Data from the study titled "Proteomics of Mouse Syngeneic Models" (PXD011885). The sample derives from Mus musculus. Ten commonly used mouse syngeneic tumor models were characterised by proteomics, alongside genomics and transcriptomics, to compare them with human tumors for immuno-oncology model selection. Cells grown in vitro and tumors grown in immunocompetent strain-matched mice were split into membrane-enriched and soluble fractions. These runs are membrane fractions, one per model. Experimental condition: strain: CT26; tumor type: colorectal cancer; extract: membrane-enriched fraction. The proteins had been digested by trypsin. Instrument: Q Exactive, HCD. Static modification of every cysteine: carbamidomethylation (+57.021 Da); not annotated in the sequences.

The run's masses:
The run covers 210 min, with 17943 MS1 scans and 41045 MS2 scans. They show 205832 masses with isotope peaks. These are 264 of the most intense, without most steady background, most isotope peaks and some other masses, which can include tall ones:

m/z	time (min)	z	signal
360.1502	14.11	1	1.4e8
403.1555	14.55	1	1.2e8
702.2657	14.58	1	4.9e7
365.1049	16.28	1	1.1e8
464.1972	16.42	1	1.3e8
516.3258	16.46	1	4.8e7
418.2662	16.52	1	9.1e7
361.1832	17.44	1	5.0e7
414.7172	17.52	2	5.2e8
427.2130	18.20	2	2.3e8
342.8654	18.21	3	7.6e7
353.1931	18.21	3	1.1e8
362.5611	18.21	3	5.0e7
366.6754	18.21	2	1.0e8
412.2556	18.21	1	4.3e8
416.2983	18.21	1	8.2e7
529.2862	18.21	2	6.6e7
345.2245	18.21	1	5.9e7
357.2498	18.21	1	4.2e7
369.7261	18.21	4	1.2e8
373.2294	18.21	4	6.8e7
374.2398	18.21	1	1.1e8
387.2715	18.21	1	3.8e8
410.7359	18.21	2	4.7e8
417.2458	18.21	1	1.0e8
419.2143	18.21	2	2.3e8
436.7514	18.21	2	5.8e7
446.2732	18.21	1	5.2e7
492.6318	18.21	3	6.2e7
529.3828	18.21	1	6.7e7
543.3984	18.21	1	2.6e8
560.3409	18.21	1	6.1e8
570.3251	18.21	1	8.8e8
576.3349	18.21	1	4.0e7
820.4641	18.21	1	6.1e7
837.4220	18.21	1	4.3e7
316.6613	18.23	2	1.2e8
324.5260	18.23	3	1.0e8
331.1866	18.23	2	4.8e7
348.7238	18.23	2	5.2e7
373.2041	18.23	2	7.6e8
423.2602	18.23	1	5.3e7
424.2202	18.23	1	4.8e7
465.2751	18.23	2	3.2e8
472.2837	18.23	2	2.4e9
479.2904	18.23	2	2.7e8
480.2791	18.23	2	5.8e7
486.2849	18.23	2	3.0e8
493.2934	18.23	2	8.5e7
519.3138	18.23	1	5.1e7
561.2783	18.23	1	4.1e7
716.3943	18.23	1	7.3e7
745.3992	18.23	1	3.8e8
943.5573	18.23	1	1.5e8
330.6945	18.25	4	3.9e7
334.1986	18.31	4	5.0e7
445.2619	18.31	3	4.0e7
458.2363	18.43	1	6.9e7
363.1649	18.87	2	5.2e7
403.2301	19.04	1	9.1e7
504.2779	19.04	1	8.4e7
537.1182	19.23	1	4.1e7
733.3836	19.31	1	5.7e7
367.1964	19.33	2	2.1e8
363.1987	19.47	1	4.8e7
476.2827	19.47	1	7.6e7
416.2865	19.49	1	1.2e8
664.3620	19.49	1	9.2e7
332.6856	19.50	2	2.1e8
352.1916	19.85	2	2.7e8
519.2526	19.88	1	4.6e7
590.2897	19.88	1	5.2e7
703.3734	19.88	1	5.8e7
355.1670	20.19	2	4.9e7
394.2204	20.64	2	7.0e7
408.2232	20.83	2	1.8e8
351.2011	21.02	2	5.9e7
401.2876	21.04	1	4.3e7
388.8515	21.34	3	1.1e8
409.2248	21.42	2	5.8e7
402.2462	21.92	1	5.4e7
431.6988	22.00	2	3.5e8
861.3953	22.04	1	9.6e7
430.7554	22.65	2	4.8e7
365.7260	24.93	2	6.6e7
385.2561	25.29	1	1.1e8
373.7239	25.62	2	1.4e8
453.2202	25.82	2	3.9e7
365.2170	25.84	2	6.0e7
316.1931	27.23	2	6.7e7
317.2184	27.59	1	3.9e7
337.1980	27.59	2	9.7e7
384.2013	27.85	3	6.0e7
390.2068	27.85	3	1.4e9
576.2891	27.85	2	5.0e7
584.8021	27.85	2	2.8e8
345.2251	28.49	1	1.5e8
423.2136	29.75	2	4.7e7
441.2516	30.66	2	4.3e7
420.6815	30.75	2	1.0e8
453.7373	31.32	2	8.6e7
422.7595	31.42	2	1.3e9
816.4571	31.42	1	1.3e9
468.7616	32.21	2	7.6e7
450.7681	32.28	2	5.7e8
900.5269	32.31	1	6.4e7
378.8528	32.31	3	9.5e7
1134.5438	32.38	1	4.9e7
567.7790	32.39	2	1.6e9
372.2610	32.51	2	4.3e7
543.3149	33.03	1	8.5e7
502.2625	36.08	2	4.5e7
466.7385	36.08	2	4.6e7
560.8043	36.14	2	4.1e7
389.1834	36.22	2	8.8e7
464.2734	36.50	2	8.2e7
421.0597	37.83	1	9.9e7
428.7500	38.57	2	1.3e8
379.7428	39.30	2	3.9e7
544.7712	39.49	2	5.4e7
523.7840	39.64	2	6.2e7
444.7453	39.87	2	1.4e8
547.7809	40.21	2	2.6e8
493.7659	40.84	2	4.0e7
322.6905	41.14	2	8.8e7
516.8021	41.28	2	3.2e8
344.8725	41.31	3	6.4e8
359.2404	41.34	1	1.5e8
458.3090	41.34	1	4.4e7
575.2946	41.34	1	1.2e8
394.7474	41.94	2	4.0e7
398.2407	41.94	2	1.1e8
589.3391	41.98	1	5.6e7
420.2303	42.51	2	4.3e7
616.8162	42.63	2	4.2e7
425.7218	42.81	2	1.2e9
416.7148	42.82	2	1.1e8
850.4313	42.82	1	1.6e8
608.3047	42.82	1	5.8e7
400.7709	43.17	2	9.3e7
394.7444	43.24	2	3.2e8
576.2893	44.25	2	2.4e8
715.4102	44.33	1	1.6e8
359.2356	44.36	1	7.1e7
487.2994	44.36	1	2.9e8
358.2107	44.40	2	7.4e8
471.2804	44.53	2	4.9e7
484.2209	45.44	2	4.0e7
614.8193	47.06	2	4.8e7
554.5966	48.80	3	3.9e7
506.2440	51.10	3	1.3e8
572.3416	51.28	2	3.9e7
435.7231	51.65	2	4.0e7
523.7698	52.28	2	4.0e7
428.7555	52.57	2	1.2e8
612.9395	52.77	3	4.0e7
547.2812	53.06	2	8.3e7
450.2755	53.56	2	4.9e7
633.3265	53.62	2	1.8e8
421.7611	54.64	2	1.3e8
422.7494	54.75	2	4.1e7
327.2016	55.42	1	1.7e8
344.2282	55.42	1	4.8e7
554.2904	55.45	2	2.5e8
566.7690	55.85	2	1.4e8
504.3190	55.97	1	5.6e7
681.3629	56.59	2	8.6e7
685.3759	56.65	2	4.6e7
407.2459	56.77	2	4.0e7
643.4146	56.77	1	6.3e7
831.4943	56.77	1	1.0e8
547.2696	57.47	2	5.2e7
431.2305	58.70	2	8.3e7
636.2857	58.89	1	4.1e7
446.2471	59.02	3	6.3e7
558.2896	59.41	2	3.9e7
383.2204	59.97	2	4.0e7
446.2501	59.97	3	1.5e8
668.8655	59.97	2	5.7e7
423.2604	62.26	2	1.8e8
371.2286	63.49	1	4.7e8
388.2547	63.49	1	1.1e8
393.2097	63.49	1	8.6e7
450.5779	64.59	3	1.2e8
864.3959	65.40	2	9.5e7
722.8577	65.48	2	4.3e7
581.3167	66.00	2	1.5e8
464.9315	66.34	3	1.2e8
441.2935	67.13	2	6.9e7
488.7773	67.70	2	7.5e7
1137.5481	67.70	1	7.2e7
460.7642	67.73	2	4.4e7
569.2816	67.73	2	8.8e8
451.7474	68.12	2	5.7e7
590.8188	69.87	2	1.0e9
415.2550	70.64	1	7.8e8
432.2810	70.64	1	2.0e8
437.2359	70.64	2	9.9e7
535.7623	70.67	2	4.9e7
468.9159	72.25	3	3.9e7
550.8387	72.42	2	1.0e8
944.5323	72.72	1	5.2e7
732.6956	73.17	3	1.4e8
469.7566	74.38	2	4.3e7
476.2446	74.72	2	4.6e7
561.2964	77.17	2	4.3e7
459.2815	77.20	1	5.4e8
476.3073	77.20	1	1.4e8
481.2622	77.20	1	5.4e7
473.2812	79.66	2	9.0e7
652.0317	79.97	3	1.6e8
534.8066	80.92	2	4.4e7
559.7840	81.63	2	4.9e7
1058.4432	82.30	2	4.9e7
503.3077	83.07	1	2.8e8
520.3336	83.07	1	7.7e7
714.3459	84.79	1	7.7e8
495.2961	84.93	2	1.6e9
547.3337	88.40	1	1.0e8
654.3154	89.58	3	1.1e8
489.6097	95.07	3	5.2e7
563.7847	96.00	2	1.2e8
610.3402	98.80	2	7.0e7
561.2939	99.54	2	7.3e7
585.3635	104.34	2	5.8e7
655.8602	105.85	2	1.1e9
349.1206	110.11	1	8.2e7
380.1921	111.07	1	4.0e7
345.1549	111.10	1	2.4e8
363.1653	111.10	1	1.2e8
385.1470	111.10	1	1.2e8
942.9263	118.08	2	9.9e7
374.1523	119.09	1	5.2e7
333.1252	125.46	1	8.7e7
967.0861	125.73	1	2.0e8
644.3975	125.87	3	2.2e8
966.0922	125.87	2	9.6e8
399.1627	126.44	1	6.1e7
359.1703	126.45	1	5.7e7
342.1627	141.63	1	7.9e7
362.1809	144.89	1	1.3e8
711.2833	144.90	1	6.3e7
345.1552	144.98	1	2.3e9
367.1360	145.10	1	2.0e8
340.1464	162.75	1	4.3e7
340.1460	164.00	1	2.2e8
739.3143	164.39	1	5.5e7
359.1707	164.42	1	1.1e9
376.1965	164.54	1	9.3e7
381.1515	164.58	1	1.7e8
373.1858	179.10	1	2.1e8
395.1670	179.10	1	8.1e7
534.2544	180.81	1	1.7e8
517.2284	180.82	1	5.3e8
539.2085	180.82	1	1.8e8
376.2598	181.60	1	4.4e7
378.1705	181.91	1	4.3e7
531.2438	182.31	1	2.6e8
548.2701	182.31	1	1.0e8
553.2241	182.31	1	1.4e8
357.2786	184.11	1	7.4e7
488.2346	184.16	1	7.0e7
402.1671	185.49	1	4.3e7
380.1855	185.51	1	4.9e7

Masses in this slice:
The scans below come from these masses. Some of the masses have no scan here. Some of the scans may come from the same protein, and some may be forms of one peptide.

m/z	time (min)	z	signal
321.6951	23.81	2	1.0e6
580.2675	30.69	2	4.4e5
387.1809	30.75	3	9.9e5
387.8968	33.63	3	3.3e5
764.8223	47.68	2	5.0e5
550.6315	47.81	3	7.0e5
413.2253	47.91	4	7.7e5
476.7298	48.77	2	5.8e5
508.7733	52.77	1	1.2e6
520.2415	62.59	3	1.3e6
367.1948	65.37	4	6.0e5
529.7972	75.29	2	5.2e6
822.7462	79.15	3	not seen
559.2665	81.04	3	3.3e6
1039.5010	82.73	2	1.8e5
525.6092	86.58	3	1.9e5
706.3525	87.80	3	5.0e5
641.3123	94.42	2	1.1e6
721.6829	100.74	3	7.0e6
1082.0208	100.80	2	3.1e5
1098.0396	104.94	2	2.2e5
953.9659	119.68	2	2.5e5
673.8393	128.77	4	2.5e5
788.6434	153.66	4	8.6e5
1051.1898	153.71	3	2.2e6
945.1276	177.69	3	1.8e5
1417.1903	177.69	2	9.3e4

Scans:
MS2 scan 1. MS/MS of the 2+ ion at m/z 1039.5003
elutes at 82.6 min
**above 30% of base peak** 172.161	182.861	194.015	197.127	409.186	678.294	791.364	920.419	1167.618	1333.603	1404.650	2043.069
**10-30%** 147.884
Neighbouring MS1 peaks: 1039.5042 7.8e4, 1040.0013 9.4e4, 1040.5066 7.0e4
Assigned peaks: 678.294 y(6), 791.364 y(7), 920.419 y(8), 1333.603 y(12), 1404.650 y(13)
Candidate: LVMTQTAGNEIELGNEACK
Confidence in the match: probable, 90%
Alternative assignments: none found

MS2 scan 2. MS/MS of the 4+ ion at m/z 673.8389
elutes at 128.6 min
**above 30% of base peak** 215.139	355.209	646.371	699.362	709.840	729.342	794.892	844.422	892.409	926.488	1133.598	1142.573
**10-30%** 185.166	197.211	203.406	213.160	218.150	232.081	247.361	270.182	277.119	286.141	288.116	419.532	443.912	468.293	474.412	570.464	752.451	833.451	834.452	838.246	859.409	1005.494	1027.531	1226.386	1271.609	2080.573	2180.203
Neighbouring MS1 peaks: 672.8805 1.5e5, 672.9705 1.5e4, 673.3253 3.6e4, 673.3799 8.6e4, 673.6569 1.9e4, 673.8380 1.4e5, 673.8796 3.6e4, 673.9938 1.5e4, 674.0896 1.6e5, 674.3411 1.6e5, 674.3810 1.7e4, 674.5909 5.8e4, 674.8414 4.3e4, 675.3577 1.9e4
Assigned peaks: 185.166 int LV-CO, 213.160 int LV, 218.150 y(2), 270.182 int LVG, 277.119 int FE, 355.209 y(3), 468.293 y(4), 699.362 y(6), 709.840 y(12)²⁺, 729.342 b(7), 794.892 y(14)²⁺, 844.422 y(15)²⁺, 892.409 b(8), 926.488 y(8), 1005.494 b(9), 1027.531 y(9), 1142.573 y(10), 1271.609 y(11)
Candidate: LQEASEAYLVGLFEDTNLCAIHAK
Confidence in the match: confident, 99%
Alternative assignments: none found

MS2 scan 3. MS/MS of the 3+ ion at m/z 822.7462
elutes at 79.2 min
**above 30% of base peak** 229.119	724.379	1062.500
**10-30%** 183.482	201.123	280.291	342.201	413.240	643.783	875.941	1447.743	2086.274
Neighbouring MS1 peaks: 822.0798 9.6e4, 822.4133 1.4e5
Assigned peaks: 201.123 a(2), 229.119 b(2), 342.201 b(3), 413.240 b(4), 724.379 y(13)²⁺, 875.941 y(16)²⁺, 1447.743 y(13)
Candidate: VELADSVESSPPSITHSPQNELK as its M+2 isotope
Confidence in the match: possible, 60%
Alternative assignments: other - possible, 40%

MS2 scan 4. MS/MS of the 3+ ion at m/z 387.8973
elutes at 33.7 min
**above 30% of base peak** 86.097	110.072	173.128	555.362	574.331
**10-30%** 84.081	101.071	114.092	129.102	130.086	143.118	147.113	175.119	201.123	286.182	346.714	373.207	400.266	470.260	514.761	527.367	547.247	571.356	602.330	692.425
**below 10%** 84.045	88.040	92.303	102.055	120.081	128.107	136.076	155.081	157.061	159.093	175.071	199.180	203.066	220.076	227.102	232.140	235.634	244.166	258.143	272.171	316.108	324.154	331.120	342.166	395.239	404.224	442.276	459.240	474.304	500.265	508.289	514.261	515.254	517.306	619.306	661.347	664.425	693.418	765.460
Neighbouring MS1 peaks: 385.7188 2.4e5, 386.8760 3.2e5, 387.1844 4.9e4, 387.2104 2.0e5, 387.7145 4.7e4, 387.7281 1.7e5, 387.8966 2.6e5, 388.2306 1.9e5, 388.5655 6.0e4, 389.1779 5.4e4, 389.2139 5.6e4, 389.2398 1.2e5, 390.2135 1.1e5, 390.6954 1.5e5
Assigned peaks: 84.045 immonium E-H2O, 84.081 immonium K-NH3, 86.097 immonium L/I, 102.055 immonium E, 110.072 immonium H, 129.102 y(1)-H2O, 130.086 y(1)-NH3, 147.113 y(1), 235.634 y(4)²⁺, 258.143 y(2)-H2O, 324.154 int PPE, 346.714 b(6)²⁺, 373.207 y(3), 395.239 b(7)²⁺, 442.276 b(4), 470.260 y(4), 508.289 b(9)²⁺, 527.367 a(5), 555.362 b(5), 664.425 a(6), 692.425 b(6)
Candidate: RLTALHPPEK
Confidence in the match: confident, 99%
Alternative assignments: none found

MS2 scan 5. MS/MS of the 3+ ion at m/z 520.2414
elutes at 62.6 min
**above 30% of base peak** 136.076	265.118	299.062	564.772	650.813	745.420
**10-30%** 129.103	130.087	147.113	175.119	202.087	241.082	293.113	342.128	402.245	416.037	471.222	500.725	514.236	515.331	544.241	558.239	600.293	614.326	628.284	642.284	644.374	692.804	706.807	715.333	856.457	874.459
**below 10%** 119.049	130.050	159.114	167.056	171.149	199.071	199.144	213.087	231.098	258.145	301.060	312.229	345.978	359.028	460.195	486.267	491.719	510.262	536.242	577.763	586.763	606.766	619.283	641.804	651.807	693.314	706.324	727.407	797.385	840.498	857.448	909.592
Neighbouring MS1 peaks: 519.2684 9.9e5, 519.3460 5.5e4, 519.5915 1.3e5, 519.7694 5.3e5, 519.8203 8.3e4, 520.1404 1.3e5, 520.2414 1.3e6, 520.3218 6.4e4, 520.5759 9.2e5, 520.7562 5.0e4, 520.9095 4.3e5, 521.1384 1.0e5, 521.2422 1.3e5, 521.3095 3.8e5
Assigned peaks: no assignments
Candidate: no peptide assigned

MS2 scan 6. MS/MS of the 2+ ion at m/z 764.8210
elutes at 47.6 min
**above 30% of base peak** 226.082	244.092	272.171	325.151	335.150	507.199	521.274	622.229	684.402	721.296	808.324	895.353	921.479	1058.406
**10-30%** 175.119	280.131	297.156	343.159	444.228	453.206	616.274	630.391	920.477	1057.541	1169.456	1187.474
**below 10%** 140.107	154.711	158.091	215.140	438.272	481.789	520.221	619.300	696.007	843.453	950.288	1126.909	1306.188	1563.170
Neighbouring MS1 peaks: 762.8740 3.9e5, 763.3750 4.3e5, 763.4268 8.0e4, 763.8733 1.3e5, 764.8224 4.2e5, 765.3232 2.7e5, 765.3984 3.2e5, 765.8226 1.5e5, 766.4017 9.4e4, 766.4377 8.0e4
Assigned peaks: 158.091 y(1)-NH3, 175.119 y(1), 226.082 b(2)-H2O, 244.092 b(2), 325.151 b(3)-H2O, 335.150 y(2), 343.159 b(3), 453.206 b(4)-H2O, 507.199 y(4), 616.274 b(5)-H2O, 622.229 y(5), 721.296 y(6), 808.324 y(7), 895.353 y(8), 1058.406 y(9), 1169.456 y(10)-NH3
Candidate: ENVQYSSVN(+0.98)GDCR
Confidence in the match: confident, 99%
Alternative assignments: none found

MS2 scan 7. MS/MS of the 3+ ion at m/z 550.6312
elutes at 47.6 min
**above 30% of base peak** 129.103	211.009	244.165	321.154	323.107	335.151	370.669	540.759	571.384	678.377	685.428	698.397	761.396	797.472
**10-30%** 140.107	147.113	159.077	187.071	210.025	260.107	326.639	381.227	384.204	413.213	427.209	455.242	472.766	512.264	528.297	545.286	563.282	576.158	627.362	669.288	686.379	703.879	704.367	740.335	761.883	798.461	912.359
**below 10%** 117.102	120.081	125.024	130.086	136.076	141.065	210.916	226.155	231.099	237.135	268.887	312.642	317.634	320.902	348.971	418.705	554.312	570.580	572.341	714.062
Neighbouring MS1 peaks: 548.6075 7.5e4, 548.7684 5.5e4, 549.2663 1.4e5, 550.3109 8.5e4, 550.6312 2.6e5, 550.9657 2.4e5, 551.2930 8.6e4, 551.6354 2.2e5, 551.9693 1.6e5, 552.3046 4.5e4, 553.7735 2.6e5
Assigned peaks: 120.081 immonium F, 129.103 y(1)-H2O, 130.086 y(1)-NH3, 147.113 y(1), 226.155 y(2)-H2O, 244.165 y(2), 326.639 b(7)-NH3²⁺, 335.151 b(7)²⁺, 370.669 b(8)²⁺, 381.227 y(3), 384.204 int VFH, 418.705 b(9)-NH3²⁺, 427.209 b(9)²⁺, 455.242 int AVFH, 512.264 b(11)²⁺, 528.297 y(4), 627.362 y(5), 669.288 b(7), 698.397 y(6), 703.879 y(14)²⁺, 740.335 b(8), 761.396 y(15)²⁺, 797.472 y(7)
Candidate: KDSGGSHALVAVFHPK
Confidence in the match: confident, 99%
Alternative assignments: none found

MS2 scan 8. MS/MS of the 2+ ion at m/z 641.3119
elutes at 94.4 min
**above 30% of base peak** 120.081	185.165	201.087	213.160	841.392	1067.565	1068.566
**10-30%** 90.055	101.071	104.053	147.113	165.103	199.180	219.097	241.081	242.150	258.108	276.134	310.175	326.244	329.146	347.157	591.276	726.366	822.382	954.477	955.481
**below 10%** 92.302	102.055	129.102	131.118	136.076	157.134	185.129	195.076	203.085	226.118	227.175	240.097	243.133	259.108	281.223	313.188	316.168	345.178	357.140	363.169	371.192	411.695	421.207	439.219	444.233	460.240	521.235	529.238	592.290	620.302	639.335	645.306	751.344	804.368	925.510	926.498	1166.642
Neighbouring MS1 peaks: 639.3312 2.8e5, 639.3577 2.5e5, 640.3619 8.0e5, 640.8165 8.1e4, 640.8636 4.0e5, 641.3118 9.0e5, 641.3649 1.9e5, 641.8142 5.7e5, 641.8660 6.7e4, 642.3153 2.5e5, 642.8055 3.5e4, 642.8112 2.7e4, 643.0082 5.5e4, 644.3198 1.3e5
Assigned peaks: 90.055 y(1), 101.071 immonium Q, 102.055 immonium E, 104.053 immonium M, 120.081 immonium F, 201.087 y(2)-H2O, 219.097 y(2), 259.108 b(2)-NH3, 276.134 b(2), 313.188 int ALQ, 316.168 int MAL, 329.146 y(3)-H2O, 345.178 int SSAV, 347.157 y(3), 363.169 b(3), 371.192 int LQE, 460.240 y(4), 521.235 b(5), 620.302 b(6), 751.344 b(7), 804.368 b(8)-H2O, 822.382 b(8)
Candidate: FQSSAVMALQEA
Confidence in the match: confident, 99%
Alternative assignments: none found

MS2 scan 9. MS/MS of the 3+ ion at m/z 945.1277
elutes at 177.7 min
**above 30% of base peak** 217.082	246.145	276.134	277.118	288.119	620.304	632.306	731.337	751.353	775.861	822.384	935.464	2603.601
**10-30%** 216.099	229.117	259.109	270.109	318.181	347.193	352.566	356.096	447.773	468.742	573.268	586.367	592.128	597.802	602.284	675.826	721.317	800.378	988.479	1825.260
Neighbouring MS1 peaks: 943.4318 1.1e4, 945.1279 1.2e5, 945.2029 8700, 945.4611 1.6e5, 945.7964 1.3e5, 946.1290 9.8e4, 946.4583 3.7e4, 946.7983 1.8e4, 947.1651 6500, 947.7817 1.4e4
Relative to scan 8, this peptide measures about 1551.75 Da heavier. Recurring here: that scan's b(2), b(6), b(7) and b(8).
Assigned peaks: 216.099 int QS, 217.082 int SE, 229.117 y(2)-NH3, 246.145 y(2), 259.109 b(2)-NH3, 270.109 int EAS-H2O, 276.134 b(2), 277.118 int FE, 288.119 int EAS, 318.181 int GLF, 347.193 y(3), 620.304 b(6), 751.353 b(7), 822.384 b(8), 935.464 b(9)
Candidate: FQSSAVMALQEASEAYLVGLFEDTNL
Confidence in the match: probable, 90%
Alternative assignments: none found

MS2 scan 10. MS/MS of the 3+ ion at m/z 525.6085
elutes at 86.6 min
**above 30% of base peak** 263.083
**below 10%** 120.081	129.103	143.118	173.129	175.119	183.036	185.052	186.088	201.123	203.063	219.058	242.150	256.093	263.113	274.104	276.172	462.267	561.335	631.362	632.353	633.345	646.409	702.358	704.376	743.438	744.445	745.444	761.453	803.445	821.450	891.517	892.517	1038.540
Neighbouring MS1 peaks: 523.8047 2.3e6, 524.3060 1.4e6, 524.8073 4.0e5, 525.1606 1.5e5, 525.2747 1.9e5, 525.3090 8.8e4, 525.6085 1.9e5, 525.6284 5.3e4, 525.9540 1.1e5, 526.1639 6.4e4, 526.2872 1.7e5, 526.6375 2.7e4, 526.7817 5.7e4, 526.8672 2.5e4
Assigned peaks: no assignments
Candidate: no peptide assigned

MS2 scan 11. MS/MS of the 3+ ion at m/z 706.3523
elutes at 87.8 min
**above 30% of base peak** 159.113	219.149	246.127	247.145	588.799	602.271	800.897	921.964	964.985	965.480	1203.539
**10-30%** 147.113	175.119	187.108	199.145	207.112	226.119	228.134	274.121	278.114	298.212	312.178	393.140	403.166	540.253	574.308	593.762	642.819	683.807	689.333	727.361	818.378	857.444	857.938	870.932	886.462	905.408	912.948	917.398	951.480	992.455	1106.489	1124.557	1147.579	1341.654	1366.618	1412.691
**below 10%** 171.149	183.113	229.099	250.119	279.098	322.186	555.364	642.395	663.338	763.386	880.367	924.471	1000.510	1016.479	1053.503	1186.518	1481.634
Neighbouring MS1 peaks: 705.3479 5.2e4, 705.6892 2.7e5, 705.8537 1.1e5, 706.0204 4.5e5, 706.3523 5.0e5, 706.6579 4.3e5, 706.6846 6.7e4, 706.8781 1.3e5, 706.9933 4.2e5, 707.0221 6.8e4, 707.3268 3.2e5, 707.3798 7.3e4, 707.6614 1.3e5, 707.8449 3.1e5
Assigned peaks: no assignments
Candidate: no confident match
Part of the spectrum fits: FVINYDYPNSSEDYVHR, 3+, precursor 706.66. Ions: 175.119 y(1), 247.145 b(2), 312.178 y(2), 574.308 y(4), 689.333 y(5), 818.378 y(6), 905.408 y(7), 1106.489 y(9), 1203.539 y(10), 1481.634 y(12)

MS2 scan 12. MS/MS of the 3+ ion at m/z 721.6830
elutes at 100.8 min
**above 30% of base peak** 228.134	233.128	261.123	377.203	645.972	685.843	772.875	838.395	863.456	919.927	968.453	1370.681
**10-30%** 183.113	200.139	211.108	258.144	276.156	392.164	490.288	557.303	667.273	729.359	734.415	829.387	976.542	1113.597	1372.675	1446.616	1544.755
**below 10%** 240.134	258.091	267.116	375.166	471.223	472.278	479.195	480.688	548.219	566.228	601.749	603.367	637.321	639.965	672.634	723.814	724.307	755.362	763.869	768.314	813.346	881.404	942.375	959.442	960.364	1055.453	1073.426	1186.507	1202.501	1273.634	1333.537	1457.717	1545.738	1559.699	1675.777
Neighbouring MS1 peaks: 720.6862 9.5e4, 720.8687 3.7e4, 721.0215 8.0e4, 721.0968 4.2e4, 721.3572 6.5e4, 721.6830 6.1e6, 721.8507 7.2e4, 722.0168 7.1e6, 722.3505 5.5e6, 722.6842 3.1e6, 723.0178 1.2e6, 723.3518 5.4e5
Assigned peaks: 200.139 a(2), 211.108 b(2)-NH3, 228.134 b(2), 233.128 int PY-CO, 258.091 int PC, 258.144 y(2)-H2O, 261.123 int PY, 276.156 y(2), 375.166 int NPY, 377.203 y(3), 392.164 int PYM, 471.223 b(4)-NH3, 472.278 y(4)-H2O, 479.195 int PYMS, 490.288 y(4), 557.303 y(9)²⁺, 566.228 int PYMSS, 603.367 y(5), 637.321 y(10)²⁺, 645.972 y(16)³⁺, 685.843 y(11)²⁺, 729.359 y(12)²⁺, 734.415 y(6), 763.869 y(13)-H2O²⁺, 768.314 int PCHIEM, 772.875 y(13)²⁺, 829.387 y(14)-H2O²⁺, 838.395 y(14)²⁺, 863.456 y(7), 919.927 y(15)²⁺, 959.442 y(16)-H2O²⁺, 968.453 y(16)²⁺, 976.542 y(8), 1113.597 y(9), 1273.634 y(10), 1370.681 y(11), 1457.717 y(12), 1544.755 y(13), 1675.777 y(14)
Candidate: INPYMSSPCHIEMILTEK
Confidence in the match: confident, 99%
Alternative assignments: none found

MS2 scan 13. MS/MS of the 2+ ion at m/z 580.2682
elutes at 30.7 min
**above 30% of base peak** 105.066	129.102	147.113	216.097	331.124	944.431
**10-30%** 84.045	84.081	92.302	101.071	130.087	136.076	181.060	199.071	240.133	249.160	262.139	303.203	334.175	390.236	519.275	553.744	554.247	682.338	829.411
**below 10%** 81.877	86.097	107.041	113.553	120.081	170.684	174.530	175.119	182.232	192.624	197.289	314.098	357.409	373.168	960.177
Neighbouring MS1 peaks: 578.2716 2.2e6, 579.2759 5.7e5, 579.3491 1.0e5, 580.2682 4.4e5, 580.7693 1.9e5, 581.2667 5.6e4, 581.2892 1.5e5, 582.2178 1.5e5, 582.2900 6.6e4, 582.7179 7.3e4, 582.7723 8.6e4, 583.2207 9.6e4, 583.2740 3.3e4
Assigned peaks: 84.045 immonium E-H2O, 84.081 immonium K-NH3, 101.071 immonium Q, 120.081 immonium F, 129.102 y(1)-H2O, 130.087 y(1)-NH3, 136.076 immonium Y, 147.113 y(1), 199.071 b(2)-NH3, 216.097 b(2), 262.139 y(2), 314.098 b(3)-NH3, 331.124 b(3), 390.236 y(3), 519.275 y(4), 682.338 y(5), 829.411 y(6), 944.431 y(7)
Candidate: SQDFYEKDK
Confidence in the match: confident, 99%
Alternative assignments: none found

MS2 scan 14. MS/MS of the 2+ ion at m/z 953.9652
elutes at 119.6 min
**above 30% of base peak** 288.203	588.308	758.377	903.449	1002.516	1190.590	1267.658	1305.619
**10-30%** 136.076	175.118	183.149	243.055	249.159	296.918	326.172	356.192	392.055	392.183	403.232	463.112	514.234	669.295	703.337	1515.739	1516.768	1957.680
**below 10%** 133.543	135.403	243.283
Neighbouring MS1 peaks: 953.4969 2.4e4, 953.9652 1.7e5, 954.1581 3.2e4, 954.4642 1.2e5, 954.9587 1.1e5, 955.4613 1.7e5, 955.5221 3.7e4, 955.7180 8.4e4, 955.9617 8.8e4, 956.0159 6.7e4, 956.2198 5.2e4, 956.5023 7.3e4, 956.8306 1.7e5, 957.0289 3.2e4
Assigned peaks: 136.076 immonium Y, 175.118 y(1), 249.159 a(2), 288.203 y(2), 326.172 int DPL, 392.183 b(3), 403.232 y(3), 514.234 int PLDGM, 588.308 y(5), 703.337 y(6), 758.377 y(14)²⁺, 903.449 y(8), 1002.516 y(9), 1190.590 y(11), 1305.619 y(12), 1515.739 y(14)
Candidate: LYDPLDGMVSIDGQDIR
Confidence in the match: confident, 99%
Alternative assignments: none found

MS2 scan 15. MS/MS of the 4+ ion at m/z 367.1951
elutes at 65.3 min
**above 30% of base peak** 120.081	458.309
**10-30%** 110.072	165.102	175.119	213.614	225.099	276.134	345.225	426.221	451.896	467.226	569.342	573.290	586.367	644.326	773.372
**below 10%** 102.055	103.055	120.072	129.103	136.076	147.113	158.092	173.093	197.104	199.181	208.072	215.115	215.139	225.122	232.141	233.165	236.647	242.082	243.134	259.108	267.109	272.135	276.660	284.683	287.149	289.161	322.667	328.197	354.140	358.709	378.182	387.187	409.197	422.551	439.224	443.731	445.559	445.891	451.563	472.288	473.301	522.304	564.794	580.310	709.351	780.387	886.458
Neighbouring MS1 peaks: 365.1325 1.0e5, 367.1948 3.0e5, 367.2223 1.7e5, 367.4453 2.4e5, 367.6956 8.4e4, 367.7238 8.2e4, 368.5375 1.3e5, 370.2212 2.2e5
Assigned peaks: 102.055 immonium E, 110.072 immonium H, 120.081 immonium F, 158.092 y(1)-NH3, 175.119 y(1), 197.104 int SH-CO, 213.614 y(3)²⁺, 215.139 int EL-CO, 225.099 int SH, 225.122 int EL-H2O, 243.134 int EL, 267.109 int HE, 272.135 y(2)-NH3, 287.149 y(4)²⁺, 289.161 y(2), 322.667 y(5)²⁺, 354.140 int SHE, 378.182 y(6)-H2O²⁺, 387.187 y(6)²⁺, 409.197 y(3)-NH3, 422.551 y(10)³⁺, 426.221 y(3), 443.731 y(7)²⁺, 451.563 y(11)³⁺, 451.896 y(11)³⁺ M+1, 467.226 b(4), 564.794 y(9)²⁺, 573.290 y(4), 580.310 b(5), 644.326 y(5), 773.372 y(6), 886.458 y(7)
Candidate: LSHELLEAFHNR
Confidence in the match: confident, 99%
Alternative assignments: none found

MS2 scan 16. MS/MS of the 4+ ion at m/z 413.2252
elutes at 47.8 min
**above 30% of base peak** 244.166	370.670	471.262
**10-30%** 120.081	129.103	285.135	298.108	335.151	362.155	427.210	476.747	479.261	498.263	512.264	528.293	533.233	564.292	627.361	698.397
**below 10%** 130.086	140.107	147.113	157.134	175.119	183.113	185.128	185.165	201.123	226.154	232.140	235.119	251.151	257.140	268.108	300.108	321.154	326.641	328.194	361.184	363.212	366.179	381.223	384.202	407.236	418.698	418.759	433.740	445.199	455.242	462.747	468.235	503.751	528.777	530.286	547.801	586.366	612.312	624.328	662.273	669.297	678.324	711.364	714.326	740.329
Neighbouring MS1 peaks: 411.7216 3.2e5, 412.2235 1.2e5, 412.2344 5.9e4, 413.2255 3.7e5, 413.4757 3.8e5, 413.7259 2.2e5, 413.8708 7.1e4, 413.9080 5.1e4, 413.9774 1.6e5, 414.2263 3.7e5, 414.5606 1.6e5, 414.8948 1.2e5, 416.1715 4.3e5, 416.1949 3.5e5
The same neutral mass as scan 7, at another charge and at about the same time. Shared peaks include that scan's b(9)²⁺, b(11)²⁺, y(1), y(2), y(3), y(4), y(5) and y(6).
Assigned peaks: 120.081 immonium F, 129.103 y(1)-H2O, 130.086 y(1)-NH3, 147.113 y(1), 226.154 y(2)-H2O, 244.166 y(2), 326.641 b(7)-NH3²⁺, 335.151 b(7)²⁺, 362.155 b(8)-NH3²⁺, 363.212 y(3)-H2O, 370.670 b(8)²⁺, 381.223 y(3), 384.202 int VFH, 418.698 b(9)-NH3²⁺, 427.210 b(9)²⁺, 445.199 b(5), 455.242 int AVFH, 468.235 b(10)-NH3²⁺, 476.747 b(10)²⁺, 503.751 b(11)-NH3²⁺, 512.264 b(11)²⁺, 528.293 y(4), 627.361 y(5), 669.297 b(7), 698.397 y(6), 740.329 b(8)
Candidate: KDSGGSHALVAVFHPK
Confidence in the match: confident, 99%
Alternative assignments: none found

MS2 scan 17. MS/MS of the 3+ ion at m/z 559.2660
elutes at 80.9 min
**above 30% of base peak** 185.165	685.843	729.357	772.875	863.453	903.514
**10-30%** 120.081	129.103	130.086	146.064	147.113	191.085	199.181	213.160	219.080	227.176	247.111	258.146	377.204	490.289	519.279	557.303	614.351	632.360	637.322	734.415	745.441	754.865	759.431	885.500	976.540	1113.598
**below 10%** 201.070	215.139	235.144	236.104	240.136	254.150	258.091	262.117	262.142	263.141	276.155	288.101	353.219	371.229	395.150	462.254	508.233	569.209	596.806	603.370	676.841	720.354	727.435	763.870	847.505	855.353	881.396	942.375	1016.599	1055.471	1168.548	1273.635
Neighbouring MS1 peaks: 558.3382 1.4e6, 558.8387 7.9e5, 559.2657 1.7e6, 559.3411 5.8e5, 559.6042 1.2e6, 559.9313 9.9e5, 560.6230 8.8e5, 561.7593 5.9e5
Relative to scan 12, the neutral mass is about 487.25 Da lighter. Recurring here: scan 12's y(8), y(9), y(9)²⁺, y(10), y(10)²⁺, y(11)²⁺, y(12)²⁺ and y(13)²⁺.
Assigned peaks: 129.103 y(1)-H2O, 130.086 y(1)-NH3, 147.113 y(1), 191.085 a(2), 199.181 int IL-CO, 201.070 b(2)-H2O, 215.139 int LT, 219.080 b(2), 227.176 int IL, 258.091 int PC, 258.146 y(2)-H2O, 276.155 y(2), 288.101 b(3)-H2O, 377.204 y(3), 395.150 int PCH, 490.289 y(4), 508.233 int PCHI, 557.303 y(9)²⁺, 603.370 y(5), 637.322 y(10)²⁺, 676.841 y(11)-H2O²⁺, 685.843 y(11)²⁺, 720.354 y(12)-H2O²⁺, 729.357 y(12)²⁺, 734.415 y(6), 763.870 y(13)-H2O²⁺, 772.875 y(13)²⁺, 863.453 y(7), 942.375 b(8), 976.540 y(8), 1113.598 y(9), 1273.635 y(10)
Candidate: MSSPCHIEMILTEK
Confidence in the match: confident, 99%
Alternative assignments: none found

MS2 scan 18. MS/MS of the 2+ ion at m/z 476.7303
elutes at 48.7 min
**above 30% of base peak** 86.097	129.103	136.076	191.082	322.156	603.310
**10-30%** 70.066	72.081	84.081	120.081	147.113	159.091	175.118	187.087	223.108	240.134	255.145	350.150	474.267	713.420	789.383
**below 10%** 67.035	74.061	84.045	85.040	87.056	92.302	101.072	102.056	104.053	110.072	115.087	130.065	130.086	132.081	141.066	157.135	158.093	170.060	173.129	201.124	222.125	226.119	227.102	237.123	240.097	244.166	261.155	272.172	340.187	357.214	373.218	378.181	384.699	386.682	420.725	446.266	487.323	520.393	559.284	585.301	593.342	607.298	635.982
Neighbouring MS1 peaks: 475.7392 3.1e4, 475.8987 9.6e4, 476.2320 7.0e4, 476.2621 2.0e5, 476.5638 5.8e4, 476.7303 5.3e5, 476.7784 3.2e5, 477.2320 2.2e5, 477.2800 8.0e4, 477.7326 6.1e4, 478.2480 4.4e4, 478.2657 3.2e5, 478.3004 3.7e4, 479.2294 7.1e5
Assigned peaks: 70.066 immonium P, 74.061 immonium T, 84.045 immonium E-H2O, 102.056 immonium E, 136.076 immonium Y, 158.093 y(1)-NH3, 159.091 immonium W, 175.118 y(1), 255.145 y(2)-NH3, 272.172 y(2), 322.156 a(2), 350.150 b(2), 373.218 y(3), 386.682 y(6)-NH3²⁺, 474.267 y(4), 585.301 y(5)-H2O, 603.310 y(5), 789.383 y(6)
Candidate: YWETTPR
Confidence in the match: confident, 99%
Alternative assignments: none found

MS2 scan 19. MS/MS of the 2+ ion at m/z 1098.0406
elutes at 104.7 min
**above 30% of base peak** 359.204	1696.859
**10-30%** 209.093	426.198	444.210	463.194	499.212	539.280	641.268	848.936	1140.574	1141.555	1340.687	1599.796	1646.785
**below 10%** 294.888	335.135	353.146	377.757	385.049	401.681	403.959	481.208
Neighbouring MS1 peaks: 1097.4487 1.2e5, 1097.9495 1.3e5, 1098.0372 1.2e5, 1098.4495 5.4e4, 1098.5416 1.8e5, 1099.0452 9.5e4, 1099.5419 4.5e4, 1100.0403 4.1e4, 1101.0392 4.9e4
Assigned peaks: 209.093 b(2)-H2O, 353.146 b(4)-H2O, 359.204 y(3), 481.208 b(5)-H2O, 499.212 b(5), 848.936 y(16)²⁺, 1140.574 y(10), 1340.687 y(12), 1599.796 y(15), 1696.859 y(16)
Candidate: EPGSQPGTTTVTSYLSMVPSR
Confidence in the match: probable, 90%
Alternative assignments: none found

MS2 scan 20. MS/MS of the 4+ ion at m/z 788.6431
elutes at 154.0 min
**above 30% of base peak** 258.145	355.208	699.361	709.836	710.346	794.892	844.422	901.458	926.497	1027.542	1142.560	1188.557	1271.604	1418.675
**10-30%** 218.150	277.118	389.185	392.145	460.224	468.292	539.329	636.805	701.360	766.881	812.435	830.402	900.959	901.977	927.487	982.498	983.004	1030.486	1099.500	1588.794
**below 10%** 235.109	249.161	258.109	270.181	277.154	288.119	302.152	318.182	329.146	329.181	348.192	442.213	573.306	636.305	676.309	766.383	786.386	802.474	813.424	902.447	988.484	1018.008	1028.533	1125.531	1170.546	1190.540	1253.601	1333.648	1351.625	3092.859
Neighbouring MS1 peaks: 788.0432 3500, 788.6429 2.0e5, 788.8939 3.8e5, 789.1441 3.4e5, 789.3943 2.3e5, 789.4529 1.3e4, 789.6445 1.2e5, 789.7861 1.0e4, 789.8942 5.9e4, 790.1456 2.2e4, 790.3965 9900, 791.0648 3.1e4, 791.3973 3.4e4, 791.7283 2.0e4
Against scan 2, this peptide measures about 459.22 Da heavier. Recurring here: that scan's y(6), y(8), y(9), y(10), y(11), y(12)²⁺, y(14)²⁺ and y(15)²⁺. Shifted by that mass: that scan's b(7) to 1188.557 (b(12) here), b(8) to 1351.625 (b(13) here).
Assigned peaks: 218.150 y(2), 235.109 int AY, 249.161 int YL-CO, 258.109 int QE, 258.145 b(3), 270.181 int LVG, 277.118 int FE, 277.154 int YL, 288.119 int EAS, 302.152 int AVM, 318.182 int GLF, 329.146 int QEA, 329.181 int TNL, 348.192 int AYL, 355.208 y(3), 389.185 b(4), 392.145 int FED, 442.213 b(5)-H2O, 460.224 b(5), 468.292 y(4), 539.329 y(5), 573.306 b(6), 636.305 y(11)²⁺, 699.361 y(6), 701.360 b(7), 709.836 y(12)²⁺, 766.383 y(13)²⁺, 766.881 y(28)⁴⁺, 786.386 y(14)-NH3²⁺, 794.892 y(14)²⁺, 812.435 y(7), 830.402 b(8), 844.422 y(15)²⁺, 900.959 y(16)²⁺, 901.458 b(9), 926.497 y(8), 982.498 y(17)²⁺, 983.004 y(17)²⁺ M+1, 988.484 b(10), 1018.008 y(18)²⁺, 1027.542 y(9), 1099.500 b(11)-H2O, 1125.531 y(10)-NH3, 1142.560 y(10), 1170.546 b(12)-H2O, 1188.557 b(12), 1253.601 y(11)-H2O, 1271.604 y(11), 1351.625 b(13), 1418.675 y(12), 1588.794 y(14)
Candidate: SAVMALQEASEAYLVGLFEDTNLCAIHAK
Confidence in the match: confident, 99%
Alternative assignments: none found

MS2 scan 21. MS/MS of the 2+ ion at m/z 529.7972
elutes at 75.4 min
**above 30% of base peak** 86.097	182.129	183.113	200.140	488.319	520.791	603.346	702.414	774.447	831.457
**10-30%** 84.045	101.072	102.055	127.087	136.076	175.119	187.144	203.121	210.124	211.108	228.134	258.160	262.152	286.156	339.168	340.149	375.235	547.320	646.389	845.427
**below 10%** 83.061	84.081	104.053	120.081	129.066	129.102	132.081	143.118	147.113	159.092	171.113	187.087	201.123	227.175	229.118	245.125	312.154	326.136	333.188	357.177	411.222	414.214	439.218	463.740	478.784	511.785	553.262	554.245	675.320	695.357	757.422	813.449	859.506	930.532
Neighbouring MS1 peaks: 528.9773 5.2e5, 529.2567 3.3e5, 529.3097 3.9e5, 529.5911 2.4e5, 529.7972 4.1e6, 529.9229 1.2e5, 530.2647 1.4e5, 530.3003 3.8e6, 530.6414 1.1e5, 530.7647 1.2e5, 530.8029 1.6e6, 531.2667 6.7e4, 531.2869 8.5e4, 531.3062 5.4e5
Assigned peaks: 84.045 immonium E-H2O, 86.097 immonium L/I, 101.072 a(1), 102.055 immonium E, 175.119 y(1), 183.113 int LS-H2O, 200.140 a(2), 201.123 int LS, 210.124 b(2)-H2O, 211.108 b(2)-NH3, 227.175 int LL, 228.134 b(2), 229.118 int VE, 245.125 y(2)-NH3, 262.152 y(2), 339.168 b(3)-H2O, 340.149 b(3)-NH3, 357.177 b(3), 375.235 y(3), 439.218 b(4)-NH3, 488.319 y(4), 520.791 precursor-H2O²⁺, 553.262 b(5)-H2O, 554.245 b(5)-NH3, 603.346 y(5), 702.414 y(6), 813.449 y(7)-H2O, 831.457 y(7), 930.532 y(8)
Candidate: QVEVDLLSR
Confidence in the match: confident, 99%
Alternative assignments: none found

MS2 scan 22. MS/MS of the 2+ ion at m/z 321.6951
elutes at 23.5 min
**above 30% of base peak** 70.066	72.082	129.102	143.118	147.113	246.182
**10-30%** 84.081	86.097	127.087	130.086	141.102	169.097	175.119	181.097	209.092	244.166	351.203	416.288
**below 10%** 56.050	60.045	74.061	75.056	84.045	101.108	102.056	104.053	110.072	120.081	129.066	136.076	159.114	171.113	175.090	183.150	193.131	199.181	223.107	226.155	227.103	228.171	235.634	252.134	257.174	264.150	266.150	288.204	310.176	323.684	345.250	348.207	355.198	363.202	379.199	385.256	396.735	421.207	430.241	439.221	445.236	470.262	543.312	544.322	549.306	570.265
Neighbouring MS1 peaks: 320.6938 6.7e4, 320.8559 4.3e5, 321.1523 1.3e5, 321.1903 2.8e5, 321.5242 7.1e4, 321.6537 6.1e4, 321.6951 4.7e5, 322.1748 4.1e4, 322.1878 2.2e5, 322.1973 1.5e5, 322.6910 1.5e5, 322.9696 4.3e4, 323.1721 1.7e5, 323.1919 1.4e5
Assigned peaks: no assignments
Candidate: unknown

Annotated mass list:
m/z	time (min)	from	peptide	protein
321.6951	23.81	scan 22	unassigned	-
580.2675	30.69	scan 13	SQDFYEKDK	Ndufaf2
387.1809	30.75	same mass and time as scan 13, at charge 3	SQDFYEKDK	Ndufaf2
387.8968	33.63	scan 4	RLTALHPPEK	Srpra
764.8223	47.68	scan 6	ENVQYSSVN(+0.98)GDCR	Pvr
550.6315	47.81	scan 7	KDSGGSHALVAVFHPK	Pvr
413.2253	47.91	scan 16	KDSGGSHALVAVFHPK	Pvr
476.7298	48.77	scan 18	YWETTPR	Nrm
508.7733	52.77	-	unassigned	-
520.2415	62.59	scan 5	unassigned	-
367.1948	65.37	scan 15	LSHELLEAFHNR	Mrps7
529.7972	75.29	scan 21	QVEVDLLSR	Cers2
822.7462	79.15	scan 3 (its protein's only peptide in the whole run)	VELADSVESSPPSITHSPQNELK as its M+2 isotope (uncertain)	Znf800, if the peptide is right (rests on one peptide)
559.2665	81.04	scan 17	MSSPCHIEMILTEK	Rpl17
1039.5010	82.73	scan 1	LVMTQTAGNEIELGNEACK	Abcb1a
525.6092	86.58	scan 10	unassigned	-
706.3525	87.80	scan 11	unassigned	-
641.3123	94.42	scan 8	FQSSAVMALQEA	H3c2 (or a close relative)
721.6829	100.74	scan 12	INPYMSSPCHIEMILTEK	Rpl17
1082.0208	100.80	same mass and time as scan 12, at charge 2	INPYMSSPCHIEMILTEK	Rpl17
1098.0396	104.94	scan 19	EPGSQPGTTTVTSYLSMVPSR	Pvr
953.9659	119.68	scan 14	LYDPLDGMVSIDGQDIR	Abcb1a
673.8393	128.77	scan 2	LQEASEAYLVGLFEDTNLCAIHAK	H3c2 (or a close relative)
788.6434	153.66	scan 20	SAVMALQEASEAYLVGLFEDTNLCAIHAK	H3c2
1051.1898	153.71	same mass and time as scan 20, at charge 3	SAVMALQEASEAYLVGLFEDTNLCAIHAK	H3c2
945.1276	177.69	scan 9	FQSSAVMALQEASEAYLVGLFEDTNL	H3c2
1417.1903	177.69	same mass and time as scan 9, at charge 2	FQSSAVMALQEASEAYLVGLFEDTNL	H3c2

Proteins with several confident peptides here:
- Scans 1 and 14: 2 peptides of ATP-dependent translocase ABCB1 (Abcb1a, P21447). These scans cover residues 439-455 and 621-639 of its 1276 residues.
- Scans 2, 8, 9 and 20: 4 peptides of Histone H3.2 (H3c2, P84228). These scans cover residues 85-116 of its 136 residues. 2 of the peptides could also come from a close relative.
- Scans 6, 7, 16 and 19: 3 peptides of Cd155 (Pvr, Q91WP1). These scans cover residues 68-83, 192-212 and 387-399 of its 408 residues.
- Scans 12 and 17: 2 peptides of Large ribosomal subunit protein uL22 (Rpl17, Q9CPR4). These scans cover residues 136-153 of its 184 residues.